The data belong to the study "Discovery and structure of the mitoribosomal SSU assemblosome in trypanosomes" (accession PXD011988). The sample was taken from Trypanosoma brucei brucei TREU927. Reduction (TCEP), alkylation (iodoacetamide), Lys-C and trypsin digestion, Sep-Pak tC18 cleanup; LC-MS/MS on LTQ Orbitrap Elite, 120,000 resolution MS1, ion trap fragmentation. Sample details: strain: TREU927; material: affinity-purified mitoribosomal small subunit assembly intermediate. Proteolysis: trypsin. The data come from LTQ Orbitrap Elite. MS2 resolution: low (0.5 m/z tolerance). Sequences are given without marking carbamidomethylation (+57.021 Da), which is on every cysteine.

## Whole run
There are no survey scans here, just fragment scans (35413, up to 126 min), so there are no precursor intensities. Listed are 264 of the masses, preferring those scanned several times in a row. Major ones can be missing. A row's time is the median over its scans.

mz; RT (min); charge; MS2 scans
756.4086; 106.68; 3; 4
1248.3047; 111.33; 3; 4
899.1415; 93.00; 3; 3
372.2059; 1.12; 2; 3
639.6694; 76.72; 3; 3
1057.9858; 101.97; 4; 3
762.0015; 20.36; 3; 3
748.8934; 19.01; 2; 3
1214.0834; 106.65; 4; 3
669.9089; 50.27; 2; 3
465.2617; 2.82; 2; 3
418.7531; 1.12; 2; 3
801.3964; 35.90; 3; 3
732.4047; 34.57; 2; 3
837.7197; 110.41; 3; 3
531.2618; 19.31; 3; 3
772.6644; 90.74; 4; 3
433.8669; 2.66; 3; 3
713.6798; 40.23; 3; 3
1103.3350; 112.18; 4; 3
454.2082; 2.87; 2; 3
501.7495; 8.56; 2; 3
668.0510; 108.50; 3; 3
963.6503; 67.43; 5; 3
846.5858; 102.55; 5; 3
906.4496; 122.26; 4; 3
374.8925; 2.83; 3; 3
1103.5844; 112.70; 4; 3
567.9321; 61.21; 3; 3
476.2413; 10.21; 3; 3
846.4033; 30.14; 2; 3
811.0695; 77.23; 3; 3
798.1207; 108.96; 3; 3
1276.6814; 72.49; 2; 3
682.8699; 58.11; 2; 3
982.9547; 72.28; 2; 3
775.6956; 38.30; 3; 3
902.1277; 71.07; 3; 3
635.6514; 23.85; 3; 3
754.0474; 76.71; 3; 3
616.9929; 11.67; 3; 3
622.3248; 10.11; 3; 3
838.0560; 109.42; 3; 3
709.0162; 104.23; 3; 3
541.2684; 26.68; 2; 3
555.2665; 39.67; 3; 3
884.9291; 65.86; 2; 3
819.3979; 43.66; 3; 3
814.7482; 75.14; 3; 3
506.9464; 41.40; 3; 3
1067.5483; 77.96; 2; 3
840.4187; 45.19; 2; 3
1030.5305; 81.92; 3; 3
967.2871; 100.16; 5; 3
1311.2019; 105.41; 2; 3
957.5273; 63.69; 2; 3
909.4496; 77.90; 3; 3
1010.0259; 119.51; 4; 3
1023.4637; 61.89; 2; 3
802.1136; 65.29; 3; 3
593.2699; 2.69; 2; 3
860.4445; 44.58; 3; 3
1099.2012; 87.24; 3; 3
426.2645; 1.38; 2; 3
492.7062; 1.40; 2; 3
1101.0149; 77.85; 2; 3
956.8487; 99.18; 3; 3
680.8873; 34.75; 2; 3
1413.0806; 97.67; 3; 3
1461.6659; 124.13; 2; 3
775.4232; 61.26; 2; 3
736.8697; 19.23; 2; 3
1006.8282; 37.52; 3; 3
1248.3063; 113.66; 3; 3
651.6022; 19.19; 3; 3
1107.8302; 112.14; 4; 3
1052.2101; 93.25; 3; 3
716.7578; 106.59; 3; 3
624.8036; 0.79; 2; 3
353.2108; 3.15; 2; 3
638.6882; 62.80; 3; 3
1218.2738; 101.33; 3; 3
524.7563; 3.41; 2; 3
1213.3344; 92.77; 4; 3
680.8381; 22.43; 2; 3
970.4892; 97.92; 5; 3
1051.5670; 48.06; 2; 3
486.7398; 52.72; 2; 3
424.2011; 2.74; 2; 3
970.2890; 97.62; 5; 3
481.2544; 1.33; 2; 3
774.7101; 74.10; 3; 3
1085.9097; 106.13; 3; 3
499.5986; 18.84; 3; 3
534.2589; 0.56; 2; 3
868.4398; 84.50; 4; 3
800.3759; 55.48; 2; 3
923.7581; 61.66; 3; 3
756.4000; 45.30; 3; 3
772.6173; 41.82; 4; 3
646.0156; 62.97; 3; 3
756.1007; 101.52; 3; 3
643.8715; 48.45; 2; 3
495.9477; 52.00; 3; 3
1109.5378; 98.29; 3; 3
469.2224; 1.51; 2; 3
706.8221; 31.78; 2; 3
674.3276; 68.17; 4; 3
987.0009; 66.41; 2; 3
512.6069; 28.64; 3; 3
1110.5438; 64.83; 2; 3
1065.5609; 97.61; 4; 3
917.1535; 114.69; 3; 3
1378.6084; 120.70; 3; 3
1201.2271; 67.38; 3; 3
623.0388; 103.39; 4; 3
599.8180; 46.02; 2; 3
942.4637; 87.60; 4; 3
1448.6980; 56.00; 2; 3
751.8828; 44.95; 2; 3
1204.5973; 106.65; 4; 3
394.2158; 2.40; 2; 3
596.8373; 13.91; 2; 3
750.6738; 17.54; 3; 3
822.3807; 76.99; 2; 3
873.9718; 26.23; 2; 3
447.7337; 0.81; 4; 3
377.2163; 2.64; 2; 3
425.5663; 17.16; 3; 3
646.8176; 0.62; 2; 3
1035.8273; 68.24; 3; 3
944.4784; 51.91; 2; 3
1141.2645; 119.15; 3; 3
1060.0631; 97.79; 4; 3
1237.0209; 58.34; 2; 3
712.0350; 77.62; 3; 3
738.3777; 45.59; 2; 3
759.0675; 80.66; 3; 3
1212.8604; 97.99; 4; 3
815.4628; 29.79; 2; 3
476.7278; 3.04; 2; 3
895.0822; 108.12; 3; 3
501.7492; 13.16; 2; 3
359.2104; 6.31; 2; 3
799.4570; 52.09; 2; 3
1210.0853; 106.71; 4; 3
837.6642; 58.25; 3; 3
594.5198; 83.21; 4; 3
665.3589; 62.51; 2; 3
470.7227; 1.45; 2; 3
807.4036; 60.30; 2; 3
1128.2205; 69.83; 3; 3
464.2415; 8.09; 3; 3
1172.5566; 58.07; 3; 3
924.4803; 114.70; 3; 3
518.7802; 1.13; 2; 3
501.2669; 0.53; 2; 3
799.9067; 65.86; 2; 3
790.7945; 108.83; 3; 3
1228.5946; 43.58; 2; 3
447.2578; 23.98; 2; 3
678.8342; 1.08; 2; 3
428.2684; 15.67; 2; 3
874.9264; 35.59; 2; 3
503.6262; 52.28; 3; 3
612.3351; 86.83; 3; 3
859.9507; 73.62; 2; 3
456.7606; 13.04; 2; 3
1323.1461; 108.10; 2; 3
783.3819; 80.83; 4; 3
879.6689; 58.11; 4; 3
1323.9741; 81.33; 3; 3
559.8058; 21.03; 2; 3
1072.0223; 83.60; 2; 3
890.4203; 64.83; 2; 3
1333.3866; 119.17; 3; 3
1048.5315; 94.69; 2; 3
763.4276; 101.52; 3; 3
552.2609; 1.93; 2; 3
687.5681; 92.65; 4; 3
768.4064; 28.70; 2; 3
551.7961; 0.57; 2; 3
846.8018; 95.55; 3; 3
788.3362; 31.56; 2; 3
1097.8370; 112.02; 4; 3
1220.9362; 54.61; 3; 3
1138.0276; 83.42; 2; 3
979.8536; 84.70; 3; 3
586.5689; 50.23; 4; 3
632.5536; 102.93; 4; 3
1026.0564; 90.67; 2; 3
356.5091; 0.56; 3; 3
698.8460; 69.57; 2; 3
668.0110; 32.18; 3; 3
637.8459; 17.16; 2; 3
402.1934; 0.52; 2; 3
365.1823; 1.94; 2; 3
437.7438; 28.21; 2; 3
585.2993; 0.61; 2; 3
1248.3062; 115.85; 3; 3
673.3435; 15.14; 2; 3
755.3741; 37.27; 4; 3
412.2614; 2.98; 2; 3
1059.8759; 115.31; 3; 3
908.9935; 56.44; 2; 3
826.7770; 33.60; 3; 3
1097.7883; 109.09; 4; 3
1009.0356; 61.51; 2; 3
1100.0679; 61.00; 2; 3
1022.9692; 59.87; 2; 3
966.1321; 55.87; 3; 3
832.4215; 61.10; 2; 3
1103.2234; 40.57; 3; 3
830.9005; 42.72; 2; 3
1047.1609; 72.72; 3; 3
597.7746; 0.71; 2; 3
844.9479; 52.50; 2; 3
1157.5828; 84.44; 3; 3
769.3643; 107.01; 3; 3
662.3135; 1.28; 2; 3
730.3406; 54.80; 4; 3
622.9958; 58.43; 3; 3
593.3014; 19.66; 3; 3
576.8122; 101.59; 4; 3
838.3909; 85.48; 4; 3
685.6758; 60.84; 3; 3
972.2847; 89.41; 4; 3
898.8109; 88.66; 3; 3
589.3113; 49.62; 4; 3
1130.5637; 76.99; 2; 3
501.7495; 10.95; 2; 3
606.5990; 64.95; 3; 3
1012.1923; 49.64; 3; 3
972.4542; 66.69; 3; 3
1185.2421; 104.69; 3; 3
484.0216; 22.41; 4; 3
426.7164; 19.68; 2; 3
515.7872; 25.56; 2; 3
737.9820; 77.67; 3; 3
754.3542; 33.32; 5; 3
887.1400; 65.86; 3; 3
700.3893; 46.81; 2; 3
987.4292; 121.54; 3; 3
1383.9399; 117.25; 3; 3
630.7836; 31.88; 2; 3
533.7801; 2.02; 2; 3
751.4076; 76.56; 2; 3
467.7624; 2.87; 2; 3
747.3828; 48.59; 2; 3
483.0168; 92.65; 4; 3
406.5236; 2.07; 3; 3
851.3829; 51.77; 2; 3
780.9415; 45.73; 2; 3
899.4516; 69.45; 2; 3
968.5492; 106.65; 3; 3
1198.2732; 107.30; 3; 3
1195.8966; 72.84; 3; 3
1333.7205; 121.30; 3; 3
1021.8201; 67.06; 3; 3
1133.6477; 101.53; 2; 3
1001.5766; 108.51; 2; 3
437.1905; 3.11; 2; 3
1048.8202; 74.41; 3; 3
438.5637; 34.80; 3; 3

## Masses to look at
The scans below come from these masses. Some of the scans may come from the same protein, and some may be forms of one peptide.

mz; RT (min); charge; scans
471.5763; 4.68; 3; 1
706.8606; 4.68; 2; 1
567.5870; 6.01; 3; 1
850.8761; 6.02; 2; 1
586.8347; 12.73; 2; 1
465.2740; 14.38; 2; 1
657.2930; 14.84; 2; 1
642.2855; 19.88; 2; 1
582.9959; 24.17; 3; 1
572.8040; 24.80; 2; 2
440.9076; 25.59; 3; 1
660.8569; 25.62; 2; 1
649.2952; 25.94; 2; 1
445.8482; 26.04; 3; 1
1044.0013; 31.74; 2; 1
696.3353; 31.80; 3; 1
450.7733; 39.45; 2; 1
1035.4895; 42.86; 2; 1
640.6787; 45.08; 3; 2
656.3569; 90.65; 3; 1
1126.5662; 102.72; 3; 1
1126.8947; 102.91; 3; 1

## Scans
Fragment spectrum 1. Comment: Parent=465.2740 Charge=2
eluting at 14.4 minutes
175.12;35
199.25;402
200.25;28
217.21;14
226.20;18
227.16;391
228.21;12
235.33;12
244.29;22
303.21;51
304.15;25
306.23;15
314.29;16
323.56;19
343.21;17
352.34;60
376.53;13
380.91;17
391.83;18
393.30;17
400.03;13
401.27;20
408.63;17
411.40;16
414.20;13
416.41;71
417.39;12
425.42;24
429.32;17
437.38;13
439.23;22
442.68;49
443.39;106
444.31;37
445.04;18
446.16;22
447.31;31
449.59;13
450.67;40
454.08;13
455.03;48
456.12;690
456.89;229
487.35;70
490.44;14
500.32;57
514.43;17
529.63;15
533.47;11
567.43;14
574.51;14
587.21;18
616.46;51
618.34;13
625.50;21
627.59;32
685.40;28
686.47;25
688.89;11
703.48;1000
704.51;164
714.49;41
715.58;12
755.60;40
Peak assignments: y1 = 175.12, a2 = 199.25, b2 = 227.16, y4²⁺ = 244.29, y2 = 303.21, y6²⁺ = 352.34, y3 = 416.41, y3 13C = 417.39, b4-H2O = 425.42, b4 = 443.39, b4 13C = 444.31, precursor-H2O²⁺ = 456.12, y4 = 487.35, y5 = 616.46, b6 = 627.59, y6-H2O = 685.40, y6 = 703.48, y6 13C = 704.51, b7 = 755.60
Proposed peptide: LISEAIQR
Probability: 99%
Competing matches: none
From: Prohibitin (Tb08.4A8.510, Q57UX1)

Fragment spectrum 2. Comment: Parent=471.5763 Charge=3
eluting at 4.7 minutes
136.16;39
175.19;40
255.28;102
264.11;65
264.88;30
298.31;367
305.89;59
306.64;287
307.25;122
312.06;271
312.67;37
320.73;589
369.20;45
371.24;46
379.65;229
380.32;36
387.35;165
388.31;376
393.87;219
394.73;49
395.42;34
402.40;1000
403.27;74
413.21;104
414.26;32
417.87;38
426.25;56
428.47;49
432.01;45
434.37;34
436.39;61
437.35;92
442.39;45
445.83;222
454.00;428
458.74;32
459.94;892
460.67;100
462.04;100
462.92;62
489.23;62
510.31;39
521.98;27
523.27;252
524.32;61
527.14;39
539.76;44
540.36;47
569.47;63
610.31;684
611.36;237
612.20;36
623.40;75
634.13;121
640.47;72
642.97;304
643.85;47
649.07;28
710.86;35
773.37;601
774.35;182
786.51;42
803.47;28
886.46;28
Peak assignments: imm. Y = 136.16, y6²⁺ = 305.89, b5²⁺ = 320.73, y7²⁺ = 387.35, b6²⁺ = 402.40, b3 = 413.21, b3 13C = 414.26, y4 = 436.39, b7²⁺ = 445.83, b8²⁺ = 489.23, y5 = 523.27, y5 13C = 524.32, b4 = 527.14, b9²⁺ = 539.76, y10²⁺ = 569.47, y6 = 610.31, y6 13C = 611.36, b11²⁺ or y11-H2O²⁺ = 634.13, b5 = 640.47, y11²⁺ = 642.97, y7 = 773.37, y7 13C = 774.35, b6 = 803.47, y8 = 886.46
Proposed peptide: KFHNLYSSTSTK
Probability: 99%
Competing matches: none
From: Mitochondrial ribosomal protein S18 (Tb10.6k15.3900, Q38AS2)

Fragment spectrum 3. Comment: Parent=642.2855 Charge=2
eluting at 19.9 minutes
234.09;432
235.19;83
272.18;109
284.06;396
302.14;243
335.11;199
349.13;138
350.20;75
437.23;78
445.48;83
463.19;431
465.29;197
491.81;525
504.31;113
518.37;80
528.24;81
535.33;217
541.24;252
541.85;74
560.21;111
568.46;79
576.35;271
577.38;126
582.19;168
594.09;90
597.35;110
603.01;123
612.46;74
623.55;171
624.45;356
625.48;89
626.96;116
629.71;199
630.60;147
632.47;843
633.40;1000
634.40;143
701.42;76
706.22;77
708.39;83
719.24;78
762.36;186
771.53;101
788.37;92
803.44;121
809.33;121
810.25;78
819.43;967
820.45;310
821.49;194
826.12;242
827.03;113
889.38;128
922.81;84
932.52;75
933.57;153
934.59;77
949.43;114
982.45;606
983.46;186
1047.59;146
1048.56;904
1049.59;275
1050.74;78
Peak assignments: b3-H2O = 284.06, b3 = 302.14, y2 = 335.11, a4 = 437.23, y3 = 463.19, b4 = 465.29, y8²⁺ = 491.81, b5-H2O = 504.31, y9²⁺ = 541.24, y4 = 576.35, y4 13C = 577.38, b7 = 708.39, y6 = 762.36, b8-H2O = 803.44, y7 = 819.43, y7 13C = 820.45, b9-NH3 = 932.52, b9 = 949.43, y8 = 982.45, y8 13C = 983.46
Proposed peptide: DSVYGEGLQCR
Probability: 99%
Competing matches: none
From: Prohibitin (Tb08.4A8.510, Q57UX1)

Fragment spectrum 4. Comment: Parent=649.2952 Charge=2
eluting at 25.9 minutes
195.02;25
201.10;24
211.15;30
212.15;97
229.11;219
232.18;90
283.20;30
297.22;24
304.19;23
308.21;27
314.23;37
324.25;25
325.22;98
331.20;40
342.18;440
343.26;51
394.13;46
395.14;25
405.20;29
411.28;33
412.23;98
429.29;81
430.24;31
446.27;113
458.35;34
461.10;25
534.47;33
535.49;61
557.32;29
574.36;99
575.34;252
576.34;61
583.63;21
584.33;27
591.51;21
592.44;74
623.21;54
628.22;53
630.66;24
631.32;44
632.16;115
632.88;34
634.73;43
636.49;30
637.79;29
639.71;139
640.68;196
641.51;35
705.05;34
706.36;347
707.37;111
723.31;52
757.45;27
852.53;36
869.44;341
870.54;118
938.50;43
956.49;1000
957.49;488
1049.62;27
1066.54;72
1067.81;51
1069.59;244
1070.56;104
Peak assignments: a2 = 201.10, b2-H2O = 211.15, b2-NH3 = 212.15, b2 = 229.11, y2 = 232.18, b3-H2O = 324.25, b3-NH3 = 325.22, y3 = 331.20, b3 = 342.18, b4-H2O = 411.28, b4-NH3 = 412.23, b4 = 429.29, b4 13C = 430.24, y4 = 446.27, y5-H2O = 557.32, b5-H2O = 574.36, y5 = 575.34, y5 13C = 576.34, precursor-H2O²⁺ = 640.68, y6 = 706.36, y6 13C = 707.37, b6 = 723.31, y7 = 869.44, y7 13C = 870.54, y8-H2O = 938.50, y8 = 956.49, y8 13C = 957.49, b9 = 1066.54, y9 = 1069.59, y9 13C = 1070.56
Proposed peptide: NNISYMEDVGR
Probability: 99%
Competing matches: none
From: Mitochondrial ribosomal protein S18 (Tb10.6k15.3900, Q38AS2)

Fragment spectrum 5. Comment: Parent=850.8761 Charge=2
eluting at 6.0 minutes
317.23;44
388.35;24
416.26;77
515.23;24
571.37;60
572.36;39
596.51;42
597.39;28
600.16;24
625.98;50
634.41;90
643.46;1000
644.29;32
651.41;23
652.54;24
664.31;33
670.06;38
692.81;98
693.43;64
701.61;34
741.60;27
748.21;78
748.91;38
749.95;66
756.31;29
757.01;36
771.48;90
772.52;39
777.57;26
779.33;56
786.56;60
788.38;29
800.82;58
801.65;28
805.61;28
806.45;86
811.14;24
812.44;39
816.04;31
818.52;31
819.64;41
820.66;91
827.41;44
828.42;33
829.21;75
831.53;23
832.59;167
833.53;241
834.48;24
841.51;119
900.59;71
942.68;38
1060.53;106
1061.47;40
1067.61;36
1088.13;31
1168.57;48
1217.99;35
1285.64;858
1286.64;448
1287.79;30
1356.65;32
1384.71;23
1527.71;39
Peak assignments: b3 = 317.23, a4 = 388.35, b4 = 416.26, y5 = 634.41, y10²⁺ = 643.46, y11²⁺ = 692.81, y12²⁺ = 757.01, y6 = 771.48, y6 13C = 772.52, precursor-H2O²⁺ = 841.51, y7 = 900.59, y8 = 1060.53, y8 13C = 1061.47, b9 = 1067.61, y10 = 1285.64, y10 13C = 1286.64, b11 = 1356.65, y11 = 1384.71
Proposed peptide: TSQVPQCEHCEAVR
Probability: 99%
Competing matches: none
From: RanBP2-type domain-containing protein (Tb10.406.0230, Q389R0)

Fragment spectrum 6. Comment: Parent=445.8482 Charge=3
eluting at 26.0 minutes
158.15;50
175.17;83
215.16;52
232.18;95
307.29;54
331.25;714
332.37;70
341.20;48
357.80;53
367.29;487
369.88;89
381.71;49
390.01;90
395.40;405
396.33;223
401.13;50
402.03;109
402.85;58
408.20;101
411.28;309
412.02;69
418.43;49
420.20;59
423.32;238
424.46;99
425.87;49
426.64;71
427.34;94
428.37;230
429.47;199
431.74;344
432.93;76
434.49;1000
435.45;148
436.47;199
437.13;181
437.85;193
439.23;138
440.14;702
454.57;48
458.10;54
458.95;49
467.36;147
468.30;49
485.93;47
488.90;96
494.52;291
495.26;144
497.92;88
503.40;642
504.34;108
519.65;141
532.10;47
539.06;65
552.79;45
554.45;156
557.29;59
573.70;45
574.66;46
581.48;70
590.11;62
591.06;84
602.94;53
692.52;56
Peak assignments: y1 = 175.17, y2 = 232.18, y5²⁺ = 307.29, y3 = 331.25, b4-H2O = 411.28, precursor-H2O³⁺ = 440.14, y8²⁺ = 497.92, b8²⁺ = 503.40, y9²⁺ = 554.45
Proposed peptide: NNISYMEDVGR with a calcium ion in place of two protons (+37.947 Da); the site is not settled
Probability: 90%
Competing matches: none
From: Mitochondrial ribosomal protein S18 (Tb10.6k15.3900, Q38AS2)

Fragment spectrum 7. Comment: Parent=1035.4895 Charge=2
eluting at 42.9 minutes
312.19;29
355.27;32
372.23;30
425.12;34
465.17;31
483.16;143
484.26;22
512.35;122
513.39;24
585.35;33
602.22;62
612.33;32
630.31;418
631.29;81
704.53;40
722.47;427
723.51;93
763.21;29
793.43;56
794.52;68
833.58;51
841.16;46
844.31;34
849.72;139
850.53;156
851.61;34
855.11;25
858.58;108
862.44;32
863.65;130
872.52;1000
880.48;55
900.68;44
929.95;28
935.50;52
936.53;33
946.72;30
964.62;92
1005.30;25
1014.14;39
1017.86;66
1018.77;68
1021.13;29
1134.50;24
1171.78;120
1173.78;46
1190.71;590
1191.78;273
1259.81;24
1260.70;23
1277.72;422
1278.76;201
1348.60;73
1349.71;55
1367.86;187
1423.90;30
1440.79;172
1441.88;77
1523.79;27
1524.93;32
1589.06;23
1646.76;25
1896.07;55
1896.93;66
Peak assignments: y2 = 312.19, b3 = 355.27, b4-H2O = 465.17, b4 = 483.16, b4 13C = 484.26, y4 = 512.35, y4 13C = 513.39, a5 = 602.22, b5-H2O = 612.33, b5 = 630.31, b5 13C = 631.29, y6-H2O = 704.53, y6 = 722.47, y6 13C = 723.51, b6 = 793.43, y13²⁺ = 794.52, y7-NH3 = 833.58, y14-H2O²⁺ = 849.72, y7 = 850.53, y7 13C = 851.61, y14²⁺ = 858.58, b7-H2O = 862.44, b7 = 880.48, y8-H2O = 946.72, y8 = 964.62, y10 = 1190.71, y10 13C = 1191.78, y11-H2O = 1259.81, y11 = 1277.72, y11 13C = 1278.76, b11 = 1348.60, b11 13C = 1349.71, y12 = 1440.79, y12 13C = 1441.88
Proposed peptide: (pyro)-QQDQFYSPENQPISLHR
Probability: 99%
Competing matches: none
From: Mitochondrial ribosomal protein S18 (Tb10.6k15.3900, Q38AS2)

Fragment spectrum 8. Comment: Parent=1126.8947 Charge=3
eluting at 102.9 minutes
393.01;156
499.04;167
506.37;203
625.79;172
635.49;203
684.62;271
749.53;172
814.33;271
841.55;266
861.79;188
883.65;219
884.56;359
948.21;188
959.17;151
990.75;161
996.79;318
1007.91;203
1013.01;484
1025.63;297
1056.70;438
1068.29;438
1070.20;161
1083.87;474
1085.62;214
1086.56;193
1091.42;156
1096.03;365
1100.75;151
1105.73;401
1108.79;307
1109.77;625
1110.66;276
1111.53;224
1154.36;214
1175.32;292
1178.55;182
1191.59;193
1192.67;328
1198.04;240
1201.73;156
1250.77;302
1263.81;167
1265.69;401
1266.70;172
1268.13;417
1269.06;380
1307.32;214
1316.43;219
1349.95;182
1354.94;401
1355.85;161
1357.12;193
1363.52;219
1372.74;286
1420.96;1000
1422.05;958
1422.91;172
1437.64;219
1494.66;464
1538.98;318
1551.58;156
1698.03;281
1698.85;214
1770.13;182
Peak assignments: b9²⁺ = 499.04, y4 = 506.37, y5 = 635.49, b6 = 684.62, y7 = 861.79, b8 = 883.65, y8 = 990.75, b9 = 996.79, y9 = 1105.73, b10 = 1109.77, b10 13C = 1110.66, y22²⁺ = 1191.59, y10 = 1265.69, y10 13C = 1266.70, b13 = 1354.94, b13 13C = 1355.85, b26-H2O²⁺ = 1363.52, b15 = 1538.98, y14 = 1698.03, y14 13C = 1698.85
Proposed peptide: RLADVEAQLLSASPSAAGDFLCDELLELMSR selected as M+1
Probability: 85%
Competing matches: RLADVEAQ(deam)LLSASPSAAGDFLCDELLELMSR (confidence 10%)
Either deamidation, or the instrument picked a heavier isotope.
From: RanBP2-type domain-containing protein (Tb10.406.0230, Q389R0)

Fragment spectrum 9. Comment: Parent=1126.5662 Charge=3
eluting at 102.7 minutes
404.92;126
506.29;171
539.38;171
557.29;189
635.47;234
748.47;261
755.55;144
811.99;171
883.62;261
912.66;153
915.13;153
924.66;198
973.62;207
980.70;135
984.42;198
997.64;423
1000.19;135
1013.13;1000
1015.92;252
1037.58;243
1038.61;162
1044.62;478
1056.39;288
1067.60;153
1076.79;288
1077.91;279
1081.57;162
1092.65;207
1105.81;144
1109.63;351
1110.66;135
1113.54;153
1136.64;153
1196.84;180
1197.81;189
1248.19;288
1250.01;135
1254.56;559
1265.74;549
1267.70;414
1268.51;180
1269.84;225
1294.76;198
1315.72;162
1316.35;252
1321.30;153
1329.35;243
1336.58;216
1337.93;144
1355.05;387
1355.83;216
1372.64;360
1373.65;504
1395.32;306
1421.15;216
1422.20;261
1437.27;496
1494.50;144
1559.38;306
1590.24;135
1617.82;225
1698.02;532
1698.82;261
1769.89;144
Peak assignments: y4 = 506.29, y5 = 635.47, y6 = 748.47, b7 = 755.55, b8 = 883.62, y8-NH3 = 973.62, y19²⁺ = 1056.39, b10-NH3 = 1092.65, y9 = 1105.81, b10 = 1109.63, b10 13C = 1110.66, b11 = 1196.84, y23²⁺ = 1248.19, y10 = 1265.74, b12 = 1267.70, b12 13C = 1268.51, b25²⁺ = 1315.72, b13-NH3 = 1337.93, b13 = 1355.05, b26²⁺ = 1372.64, y14 = 1698.02, y14 13C = 1698.82
Proposed peptide: RLADVEAQLLSASPSAAGDFLCDELLELMSR
Probability: 90%
Competing matches: none
From: RanBP2-type domain-containing protein (Tb10.406.0230, Q389R0)

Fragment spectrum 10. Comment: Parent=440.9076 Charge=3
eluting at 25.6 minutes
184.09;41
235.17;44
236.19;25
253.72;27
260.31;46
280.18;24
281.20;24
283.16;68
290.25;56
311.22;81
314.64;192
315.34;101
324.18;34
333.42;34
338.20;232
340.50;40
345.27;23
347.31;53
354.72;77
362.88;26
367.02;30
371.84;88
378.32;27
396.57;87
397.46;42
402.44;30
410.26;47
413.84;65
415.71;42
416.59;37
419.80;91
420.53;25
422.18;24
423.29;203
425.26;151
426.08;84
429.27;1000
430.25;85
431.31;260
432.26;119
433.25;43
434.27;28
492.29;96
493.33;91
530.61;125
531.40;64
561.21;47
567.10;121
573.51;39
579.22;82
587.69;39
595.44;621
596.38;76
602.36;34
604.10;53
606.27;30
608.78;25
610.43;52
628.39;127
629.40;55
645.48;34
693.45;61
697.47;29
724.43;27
Peak assignments: y6²⁺ = 314.64, b6-H2O²⁺ = 338.20, b3 = 345.27, y7²⁺ = 371.84, b4 = 492.29, b5 = 579.22, y6 = 628.39, y6 13C = 629.40
Proposed peptide: RMGFSNPTLGIK
Probability: 99%
Competing matches: none
From: Mitochondrial ribosomal protein S18 (Tb10.6k15.3900, Q38AS2)

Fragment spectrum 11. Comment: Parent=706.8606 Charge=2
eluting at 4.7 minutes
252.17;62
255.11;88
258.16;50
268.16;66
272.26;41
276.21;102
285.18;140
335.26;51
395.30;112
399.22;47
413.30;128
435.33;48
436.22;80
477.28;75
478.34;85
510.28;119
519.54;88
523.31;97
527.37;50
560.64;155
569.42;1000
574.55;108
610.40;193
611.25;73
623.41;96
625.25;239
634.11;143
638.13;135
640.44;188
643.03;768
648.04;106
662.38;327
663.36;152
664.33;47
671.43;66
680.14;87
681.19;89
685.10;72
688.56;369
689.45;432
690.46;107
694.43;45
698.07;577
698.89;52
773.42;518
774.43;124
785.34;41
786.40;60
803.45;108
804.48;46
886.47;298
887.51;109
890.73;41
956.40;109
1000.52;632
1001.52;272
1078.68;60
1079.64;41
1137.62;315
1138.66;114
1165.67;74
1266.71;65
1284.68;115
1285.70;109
Same neutral mass as scan 2, at another charge and at about the same time. Recurring here: that scan's b6, y4, y5, y6, y7, y8, y10²⁺ and y11²⁺.
Peak assignments: b2-H2O = 258.16, b2 = 276.21, y3 = 335.26, b3-H2O = 395.30, b3 = 413.30, y4 = 436.22, b4-NH3 = 510.28, y5 = 523.31, b4 = 527.37, y10²⁺ = 569.42, y6 = 610.40, y6 13C = 611.25, b5-NH3 = 623.41, b11²⁺ or y11-H2O²⁺ = 634.11, b5 = 640.44, y11²⁺ = 643.03, precursor-H2O²⁺ = 698.07, y7 = 773.42, y7 13C = 774.43, b6-H2O = 785.34, b6-NH3 = 786.40, b6 = 803.45, b6 13C = 804.48, y8 = 886.47, y8 13C = 887.51, y9 = 1000.52, y9 13C = 1001.52, b9 = 1078.68, b9 13C = 1079.64, y10 = 1137.62, y10 13C = 1138.66, b10 = 1165.67, y11 = 1284.68, y11 13C = 1285.70
Proposed peptide: KFHNLYSSTSTK
Probability: 99%
Competing matches: none
From: Mitochondrial ribosomal protein S18 (Tb10.6k15.3900, Q38AS2)

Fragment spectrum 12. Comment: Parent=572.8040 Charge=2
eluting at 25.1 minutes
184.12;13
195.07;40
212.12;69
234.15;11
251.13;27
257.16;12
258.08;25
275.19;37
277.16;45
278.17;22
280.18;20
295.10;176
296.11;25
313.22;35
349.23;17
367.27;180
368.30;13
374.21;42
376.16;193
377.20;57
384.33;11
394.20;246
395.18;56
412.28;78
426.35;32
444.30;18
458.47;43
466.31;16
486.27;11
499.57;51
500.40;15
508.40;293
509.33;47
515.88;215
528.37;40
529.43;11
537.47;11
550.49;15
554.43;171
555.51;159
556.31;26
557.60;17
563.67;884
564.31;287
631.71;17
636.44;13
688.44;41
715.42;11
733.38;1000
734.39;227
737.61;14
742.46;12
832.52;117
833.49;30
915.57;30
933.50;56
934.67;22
Peak assignments: b2-NH3 = 195.07, b2 = 212.12, b3-H2O = 295.10, b3 = 313.22, y7²⁺ = 367.27, b4-H2O = 394.20, b4 = 412.28, y4 = 466.31, b5 = 509.33, y10²⁺ = 515.88, precursor-H2O²⁺ = 563.67, y7 = 733.38, y7 13C = 734.39, y8 = 832.52, y8 13C = 833.49, y9-H2O = 915.57, y9 = 933.50, y9 13C = 934.67
Proposed peptide: NPTVPGLMSTK
Probability: 99%
Competing matches: none
From: Mitochondrial ribosomal protein S18 (Tb10.6k15.3900, Q38AS2)

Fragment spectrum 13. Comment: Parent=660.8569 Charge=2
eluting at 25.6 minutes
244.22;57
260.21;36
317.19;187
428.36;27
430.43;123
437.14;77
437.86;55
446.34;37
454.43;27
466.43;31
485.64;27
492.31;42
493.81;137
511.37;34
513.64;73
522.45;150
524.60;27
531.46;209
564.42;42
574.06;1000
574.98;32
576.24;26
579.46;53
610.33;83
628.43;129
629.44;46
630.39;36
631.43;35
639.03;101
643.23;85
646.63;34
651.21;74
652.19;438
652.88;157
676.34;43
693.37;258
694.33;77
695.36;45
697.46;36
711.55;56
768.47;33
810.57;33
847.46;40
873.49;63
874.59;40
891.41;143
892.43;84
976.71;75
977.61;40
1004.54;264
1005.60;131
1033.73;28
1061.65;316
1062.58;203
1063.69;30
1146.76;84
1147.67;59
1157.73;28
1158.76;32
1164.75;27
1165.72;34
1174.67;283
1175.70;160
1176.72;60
The same neutral mass as scan 10, at another charge and at about the same time. The peaks in common include scan 10's b4, b5 and y6.
Peak assignments: y3 or a3 = 317.19, y4 = 430.43, b4 = 492.31, y5 = 531.46, y11-H2O²⁺ = 574.06, b5 = 579.46, y6-H2O = 610.33, y6 = 628.43, y6 13C = 629.44, precursor-H2O²⁺ = 652.19, b6-NH3 = 676.34, b6 = 693.37, b6 13C = 694.33, b8-H2O = 873.49, b8 = 891.41, b8 13C = 892.43, b9 = 1004.54, b9 13C = 1005.60, b10 = 1061.65, b10 13C = 1062.58, a11 or y11-H2O = 1146.76, b11-NH3 = 1157.73, y11 = 1164.75, b11 = 1174.67, b11 13C = 1175.70
Proposed peptide: RMGFSNPTLGIK
Probability: 99%
Competing matches: none
From: Mitochondrial ribosomal protein S18 (Tb10.6k15.3900, Q38AS2)

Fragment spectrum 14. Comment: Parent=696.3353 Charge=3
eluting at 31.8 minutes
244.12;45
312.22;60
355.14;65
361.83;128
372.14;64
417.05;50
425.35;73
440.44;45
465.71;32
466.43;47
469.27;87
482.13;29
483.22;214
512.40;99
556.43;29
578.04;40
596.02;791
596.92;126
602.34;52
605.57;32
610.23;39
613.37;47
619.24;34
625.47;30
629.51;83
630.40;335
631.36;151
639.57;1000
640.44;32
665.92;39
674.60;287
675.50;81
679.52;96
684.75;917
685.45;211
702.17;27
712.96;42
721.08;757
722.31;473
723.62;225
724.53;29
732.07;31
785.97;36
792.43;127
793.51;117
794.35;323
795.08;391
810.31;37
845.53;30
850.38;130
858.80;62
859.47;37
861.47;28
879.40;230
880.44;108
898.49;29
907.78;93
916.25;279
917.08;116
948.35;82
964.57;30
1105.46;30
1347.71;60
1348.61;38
Against scan 7, the neutral mass is about 17.02 Da heavier. Recurring here: that scan's y2, y4, y7, y8 and y13²⁺. Shifted by that mass: that scan's b3 to 372.14, b6 to 810.31.
Peak assignments: y2 = 312.22, y6²⁺ = 361.83, b3 = 372.14, y3 = 425.35, b4-H2O = 482.13, y8²⁺ or b4-NH3 = 483.22, y4 = 512.40, y10²⁺ = 596.02, b10-H2O²⁺ = 610.23, y5 = 625.47, y11²⁺ = 639.57, b11-H2O²⁺ or b11-NH3²⁺ = 674.60, y12²⁺ = 721.08, y13²⁺ = 794.35, b6 = 810.31, y7 = 850.38, b15-H2O²⁺ or b7-H2O = 879.40, y15²⁺ = 916.25, b16-NH3²⁺ or b16-H2O²⁺ = 948.35, y8 = 964.57, b9-H2O = 1105.46
Proposed peptide: QQDQFYSPENQPISLHR
Probability: 99%
Competing matches: none
From: Mitochondrial ribosomal protein S18 (Tb10.6k15.3900, Q38AS2)

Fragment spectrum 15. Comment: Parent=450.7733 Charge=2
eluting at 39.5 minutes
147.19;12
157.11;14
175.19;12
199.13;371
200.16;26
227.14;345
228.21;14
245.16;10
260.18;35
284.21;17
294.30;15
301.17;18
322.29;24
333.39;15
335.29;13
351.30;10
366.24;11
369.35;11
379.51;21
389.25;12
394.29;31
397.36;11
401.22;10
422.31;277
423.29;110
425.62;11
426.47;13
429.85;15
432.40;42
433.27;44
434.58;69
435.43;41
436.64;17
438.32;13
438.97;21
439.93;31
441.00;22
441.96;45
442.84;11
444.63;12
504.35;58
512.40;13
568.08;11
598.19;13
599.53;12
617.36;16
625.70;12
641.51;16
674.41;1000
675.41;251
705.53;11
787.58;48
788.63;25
Peak assignments: a2 = 199.13, b2 = 227.14, y2 = 260.18, y7²⁺ = 394.29, precursor-H2O²⁺ = 441.96, y4 = 504.35, y6 = 674.41, y6 13C = 675.41, y7 = 787.58, y7 13C = 788.63
Proposed peptide: ILGLDEIK
Probability: 99%
Competing matches: none
From: Prohibitin (Tb08.4A8.510, Q57UX1)

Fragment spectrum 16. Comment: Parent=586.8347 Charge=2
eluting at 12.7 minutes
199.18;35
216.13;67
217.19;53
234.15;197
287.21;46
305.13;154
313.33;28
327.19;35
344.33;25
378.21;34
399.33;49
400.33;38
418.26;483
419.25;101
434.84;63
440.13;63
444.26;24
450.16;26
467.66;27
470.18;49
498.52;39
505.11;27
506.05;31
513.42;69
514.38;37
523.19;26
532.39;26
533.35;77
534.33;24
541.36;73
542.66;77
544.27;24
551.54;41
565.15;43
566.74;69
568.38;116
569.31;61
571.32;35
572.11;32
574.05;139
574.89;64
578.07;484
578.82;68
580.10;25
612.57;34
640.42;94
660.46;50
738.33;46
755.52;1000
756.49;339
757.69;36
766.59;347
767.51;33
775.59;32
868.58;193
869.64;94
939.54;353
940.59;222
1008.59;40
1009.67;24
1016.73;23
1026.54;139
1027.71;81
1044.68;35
Peak assignments: y2-H2O = 216.13, y2 = 234.15, y3-H2O = 287.21, y3 = 305.13, b3 = 399.33, y4 = 418.26, y4 13C = 419.25, y5 = 533.35, y5 13C = 534.33, b5 = 541.36, precursor-H2O²⁺ = 578.07, b6 = 640.42, b7-NH3 = 738.33, b7 = 755.52, b7 13C = 756.49, b8 = 868.58, b8 13C = 869.64, b9 = 939.54, b9 13C = 940.59, b10-H2O = 1008.59, y10 = 1016.73, b10 = 1026.54, b10 13C = 1027.71
Proposed peptide: RIEAAVDIASK
Probability: 99%
Competing matches: none
From: Prohibitin (Tb08.4A8.510, Q57UX1)

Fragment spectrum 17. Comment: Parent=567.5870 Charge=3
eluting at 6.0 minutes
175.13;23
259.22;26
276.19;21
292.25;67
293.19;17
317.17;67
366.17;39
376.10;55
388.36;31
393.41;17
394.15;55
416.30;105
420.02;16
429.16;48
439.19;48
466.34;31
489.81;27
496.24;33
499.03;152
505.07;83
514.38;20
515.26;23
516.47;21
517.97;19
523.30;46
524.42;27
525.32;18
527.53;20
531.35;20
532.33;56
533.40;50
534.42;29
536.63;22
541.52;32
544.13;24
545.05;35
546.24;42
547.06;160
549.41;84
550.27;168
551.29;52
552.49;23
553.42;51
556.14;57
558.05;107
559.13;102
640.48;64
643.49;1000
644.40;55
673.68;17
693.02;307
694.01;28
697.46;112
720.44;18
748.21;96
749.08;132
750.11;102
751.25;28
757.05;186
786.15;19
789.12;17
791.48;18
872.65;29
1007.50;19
Same neutral mass as scan 5, in a different charge state and at about the same time. Recurring here: scan 5's b3, b4, y10²⁺, y11²⁺ and y12²⁺.
Peak assignments: y1 = 175.13, b3 = 317.17, b4 = 416.30, b5-NH3 = 496.24, y12-H2O³⁺ = 499.03, y12³⁺ = 505.07, y10²⁺ = 643.49, y11²⁺ = 693.02, y12-H2O²⁺ or y12-NH3²⁺ = 748.21, y12²⁺ = 757.05
Proposed peptide: TSQVPQCEHCEAVR
Probability: 90%
Competing matches: none
From: RanBP2-type domain-containing protein (Tb10.406.0230, Q389R0)

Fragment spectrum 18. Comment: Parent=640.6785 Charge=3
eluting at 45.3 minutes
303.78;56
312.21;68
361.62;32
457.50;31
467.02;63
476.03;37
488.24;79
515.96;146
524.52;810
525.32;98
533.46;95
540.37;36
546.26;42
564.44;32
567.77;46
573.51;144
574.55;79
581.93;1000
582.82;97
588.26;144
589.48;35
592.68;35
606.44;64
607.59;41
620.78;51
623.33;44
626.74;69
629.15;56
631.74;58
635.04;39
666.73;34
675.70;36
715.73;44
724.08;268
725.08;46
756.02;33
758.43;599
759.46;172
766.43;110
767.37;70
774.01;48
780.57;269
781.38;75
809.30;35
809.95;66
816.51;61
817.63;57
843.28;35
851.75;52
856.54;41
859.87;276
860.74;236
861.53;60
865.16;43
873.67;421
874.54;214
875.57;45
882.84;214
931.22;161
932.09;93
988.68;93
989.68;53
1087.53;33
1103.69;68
Peak assignments: nothing assigned
Proposed peptide: not identified

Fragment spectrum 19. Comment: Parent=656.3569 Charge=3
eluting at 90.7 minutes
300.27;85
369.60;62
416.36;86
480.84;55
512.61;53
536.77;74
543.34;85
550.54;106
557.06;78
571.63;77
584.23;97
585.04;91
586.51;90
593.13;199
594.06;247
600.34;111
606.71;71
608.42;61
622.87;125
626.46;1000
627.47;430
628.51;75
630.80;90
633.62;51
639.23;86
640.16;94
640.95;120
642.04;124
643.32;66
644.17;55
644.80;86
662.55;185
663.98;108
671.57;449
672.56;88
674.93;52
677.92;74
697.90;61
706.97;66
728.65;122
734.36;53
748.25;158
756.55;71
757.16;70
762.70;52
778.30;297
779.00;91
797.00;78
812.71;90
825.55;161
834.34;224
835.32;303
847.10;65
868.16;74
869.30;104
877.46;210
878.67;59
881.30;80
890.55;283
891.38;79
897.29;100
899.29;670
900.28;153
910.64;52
Peak assignments: nothing assigned
Proposed peptide: unidentified

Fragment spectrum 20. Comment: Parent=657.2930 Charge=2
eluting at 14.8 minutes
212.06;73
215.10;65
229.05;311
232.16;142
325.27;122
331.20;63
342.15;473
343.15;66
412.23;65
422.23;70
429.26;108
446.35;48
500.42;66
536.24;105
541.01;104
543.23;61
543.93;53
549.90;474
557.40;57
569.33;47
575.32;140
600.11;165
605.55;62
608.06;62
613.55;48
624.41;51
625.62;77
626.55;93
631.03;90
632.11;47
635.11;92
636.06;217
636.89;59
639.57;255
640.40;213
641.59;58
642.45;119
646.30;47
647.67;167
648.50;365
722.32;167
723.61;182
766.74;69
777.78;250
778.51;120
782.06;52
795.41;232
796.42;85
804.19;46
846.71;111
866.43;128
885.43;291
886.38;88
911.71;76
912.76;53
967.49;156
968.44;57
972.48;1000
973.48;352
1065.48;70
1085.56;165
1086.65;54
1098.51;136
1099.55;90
Compared with scan 4, this peptide measures about 16.00 Da heavier. Recurring here: that scan's b2, b3, b4, y2, y3, y4 and y5. Moved by the same mass: scan 4's y6 to 722.32, y7 to 885.43, y8 to 972.48, y9 to 1085.56.
Peak assignments: b2-NH3 = 212.06, y2-NH3 = 215.10, b2 = 229.05, y2 = 232.16, b3-NH3 = 325.27, y3 = 331.20, b3 = 342.15, b4-NH3 = 412.23, b4 = 429.26, y4 = 446.35, y9²⁺ = 543.23, y5-H2O = 557.40, y5 = 575.32, precursor-H2O²⁺ = 648.50, y6 = 722.32, y7 = 885.43, y7 13C = 886.38, y8 = 972.48, y8 13C = 973.48, b9-NH3 = 1065.48, y9 = 1085.56, y9 13C = 1086.65
Proposed peptide: NNISYM(ox)EDVGR
Probability: 99%
Competing matches: none
From: Mitochondrial ribosomal protein S18 (Tb10.6k15.3900, Q38AS2)

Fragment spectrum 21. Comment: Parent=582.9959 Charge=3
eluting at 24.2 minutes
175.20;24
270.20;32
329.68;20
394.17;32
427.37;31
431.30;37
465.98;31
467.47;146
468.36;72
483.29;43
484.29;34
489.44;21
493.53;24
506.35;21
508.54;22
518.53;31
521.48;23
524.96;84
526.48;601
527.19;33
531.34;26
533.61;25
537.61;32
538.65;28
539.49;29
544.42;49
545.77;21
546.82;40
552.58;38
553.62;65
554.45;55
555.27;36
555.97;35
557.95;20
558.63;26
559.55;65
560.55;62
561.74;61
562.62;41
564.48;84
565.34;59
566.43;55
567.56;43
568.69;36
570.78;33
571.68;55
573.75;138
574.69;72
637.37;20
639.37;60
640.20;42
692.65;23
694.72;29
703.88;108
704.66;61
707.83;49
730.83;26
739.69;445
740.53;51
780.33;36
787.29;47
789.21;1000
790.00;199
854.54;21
Peak assignments: y1 = 175.20, b3 = 270.20, y3 = 431.30, b14³⁺ = 524.96, y13³⁺ or y4-H2O = 526.48, y4 = 544.42, y11²⁺ = 703.88, y12²⁺ = 739.69, y13²⁺ = 789.21
Proposed peptide: AVVAEYKAEELIQKR
Probability: 99%
Competing matches: none
From: Prohibitin (Tb08.4A8.510, Q57UX1)

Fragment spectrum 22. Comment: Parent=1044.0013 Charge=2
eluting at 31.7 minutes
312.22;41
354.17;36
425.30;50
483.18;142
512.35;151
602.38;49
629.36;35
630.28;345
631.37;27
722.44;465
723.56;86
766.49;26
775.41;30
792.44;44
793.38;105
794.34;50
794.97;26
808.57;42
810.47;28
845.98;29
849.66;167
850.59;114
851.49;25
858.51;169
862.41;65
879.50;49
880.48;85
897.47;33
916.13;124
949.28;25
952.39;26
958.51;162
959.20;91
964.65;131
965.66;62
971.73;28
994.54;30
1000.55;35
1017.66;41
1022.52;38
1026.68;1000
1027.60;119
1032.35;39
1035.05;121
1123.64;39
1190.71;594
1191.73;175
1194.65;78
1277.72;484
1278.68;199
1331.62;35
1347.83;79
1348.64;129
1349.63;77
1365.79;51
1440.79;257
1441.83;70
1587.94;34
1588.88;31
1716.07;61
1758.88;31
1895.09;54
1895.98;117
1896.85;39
Same neutral mass as scan 14, at another charge and at about the same time. The peaks in common include scan 14's b6, y2, y3, y4, y7, y8 and y15²⁺.
Peak assignments: y2 = 312.22, b3-H2O = 354.17, y3 = 425.30, b4-NH3 = 483.18, y4 = 512.35, b5-H2O = 629.36, b5-NH3 = 630.28, b5-NH3 13C = 631.37, y6 = 722.44, y6 13C = 723.56, b6-H2O = 792.44, b6-NH3 = 793.38, b6-NH3 13C = 794.34, b6 = 810.47, y14-H2O²⁺ = 849.66, y7 = 850.59, y7 13C = 851.49, y14²⁺ = 858.51, b7-H2O = 879.50, b7-NH3 = 880.48, b7 = 897.47, y15²⁺ = 916.13, y8 = 964.65, y8 13C = 965.66, b8 = 994.54, precursor-H2O²⁺ = 1035.05, b9 = 1123.64, y10 = 1190.71, y10 13C = 1191.73, y11 = 1277.72, y11 13C = 1278.68, b11-NH3 = 1348.64, b11-NH3 13C = 1349.63, b11 = 1365.79, y12 = 1440.79, y12 13C = 1441.83, y13 = 1587.94, y13 13C = 1588.88, b15-NH3 = 1758.88, b16-NH3 = 1895.98, b16-NH3 13C = 1896.85
Proposed peptide: QQDQFYSPENQPISLHR
Probability: 99%
Competing matches: none
From: Mitochondrial ribosomal protein S18 (Tb10.6k15.3900, Q38AS2)

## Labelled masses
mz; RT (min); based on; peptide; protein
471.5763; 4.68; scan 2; KFHNLYSSTSTK; Mitochondrial ribosomal protein S18 (Q38AS2)
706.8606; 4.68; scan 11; KFHNLYSSTSTK; Mitochondrial ribosomal protein S18 (Q38AS2)
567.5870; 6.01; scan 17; TSQVPQCEHCEAVR; RanBP2-type domain-containing protein (Q389R0)
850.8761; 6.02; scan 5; TSQVPQCEHCEAVR; RanBP2-type domain-containing protein (Q389R0)
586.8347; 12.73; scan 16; RIEAAVDIASK; Tb08.4A8.510
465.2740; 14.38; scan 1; LISEAIQR; Tb08.4A8.510
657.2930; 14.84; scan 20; NNISYM(ox)EDVGR; Mitochondrial ribosomal protein S18 (Q38AS2)
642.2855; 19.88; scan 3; DSVYGEGLQCR; Tb08.4A8.510
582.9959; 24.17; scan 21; AVVAEYKAEELIQKR; Tb08.4A8.510
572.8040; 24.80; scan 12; NPTVPGLMSTK; Mitochondrial ribosomal protein S18 (Q38AS2)
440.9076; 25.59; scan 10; RMGFSNPTLGIK; Mitochondrial ribosomal protein S18 (Q38AS2)
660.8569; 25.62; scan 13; RMGFSNPTLGIK; Mitochondrial ribosomal protein S18 (Q38AS2)
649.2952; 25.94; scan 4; NNISYMEDVGR; Mitochondrial ribosomal protein S18 (Q38AS2)
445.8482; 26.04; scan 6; NNISYMEDVGR with a calcium ion in place of two protons (+37.947 Da); the site is not settled; Mitochondrial ribosomal protein S18 (Q38AS2)
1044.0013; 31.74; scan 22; QQDQFYSPENQPISLHR; Mitochondrial ribosomal protein S18 (Q38AS2)
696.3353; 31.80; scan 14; QQDQFYSPENQPISLHR; Mitochondrial ribosomal protein S18 (Q38AS2)
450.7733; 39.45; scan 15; ILGLDEIK; Tb08.4A8.510
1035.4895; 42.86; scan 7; (pyro)-QQDQFYSPENQPISLHR; Mitochondrial ribosomal protein S18 (Q38AS2)
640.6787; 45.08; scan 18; unassigned; -
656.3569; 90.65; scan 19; unassigned; -
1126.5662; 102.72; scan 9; RLADVEAQLLSASPSAAGDFLCDELLELMSR; RanBP2-type domain-containing protein (Q389R0)
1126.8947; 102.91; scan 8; RLADVEAQLLSASPSAAGDFLCDELLELMSR selected as M+1; RanBP2-type domain-containing protein (Q389R0)

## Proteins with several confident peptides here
- Scans 1, 3, 15, 16 and 21: 5 peptides of Prohibitin (Tb08.4A8.510, Q57UX1). These scans cover residues 44-62, 126-140, 220-227 and 237-247 of its 277 residues.
- Scans 2, 4, 6, 7, 10, 11, 12, 13, 14, 20 and 22: 5 peptides of Mitochondrial ribosomal protein S18 (Tb10.6k15.3900, Q38AS2). These scans cover residues 249-276, 280-290 and 295-318 of its 320 residues.
- Scans 5, 8, 9 and 17: 2 peptides of RanBP2-type domain-containing protein (Tb10.406.0230, Q389R0). These scans cover residues 910-923 and 941-971 of its 993 residues.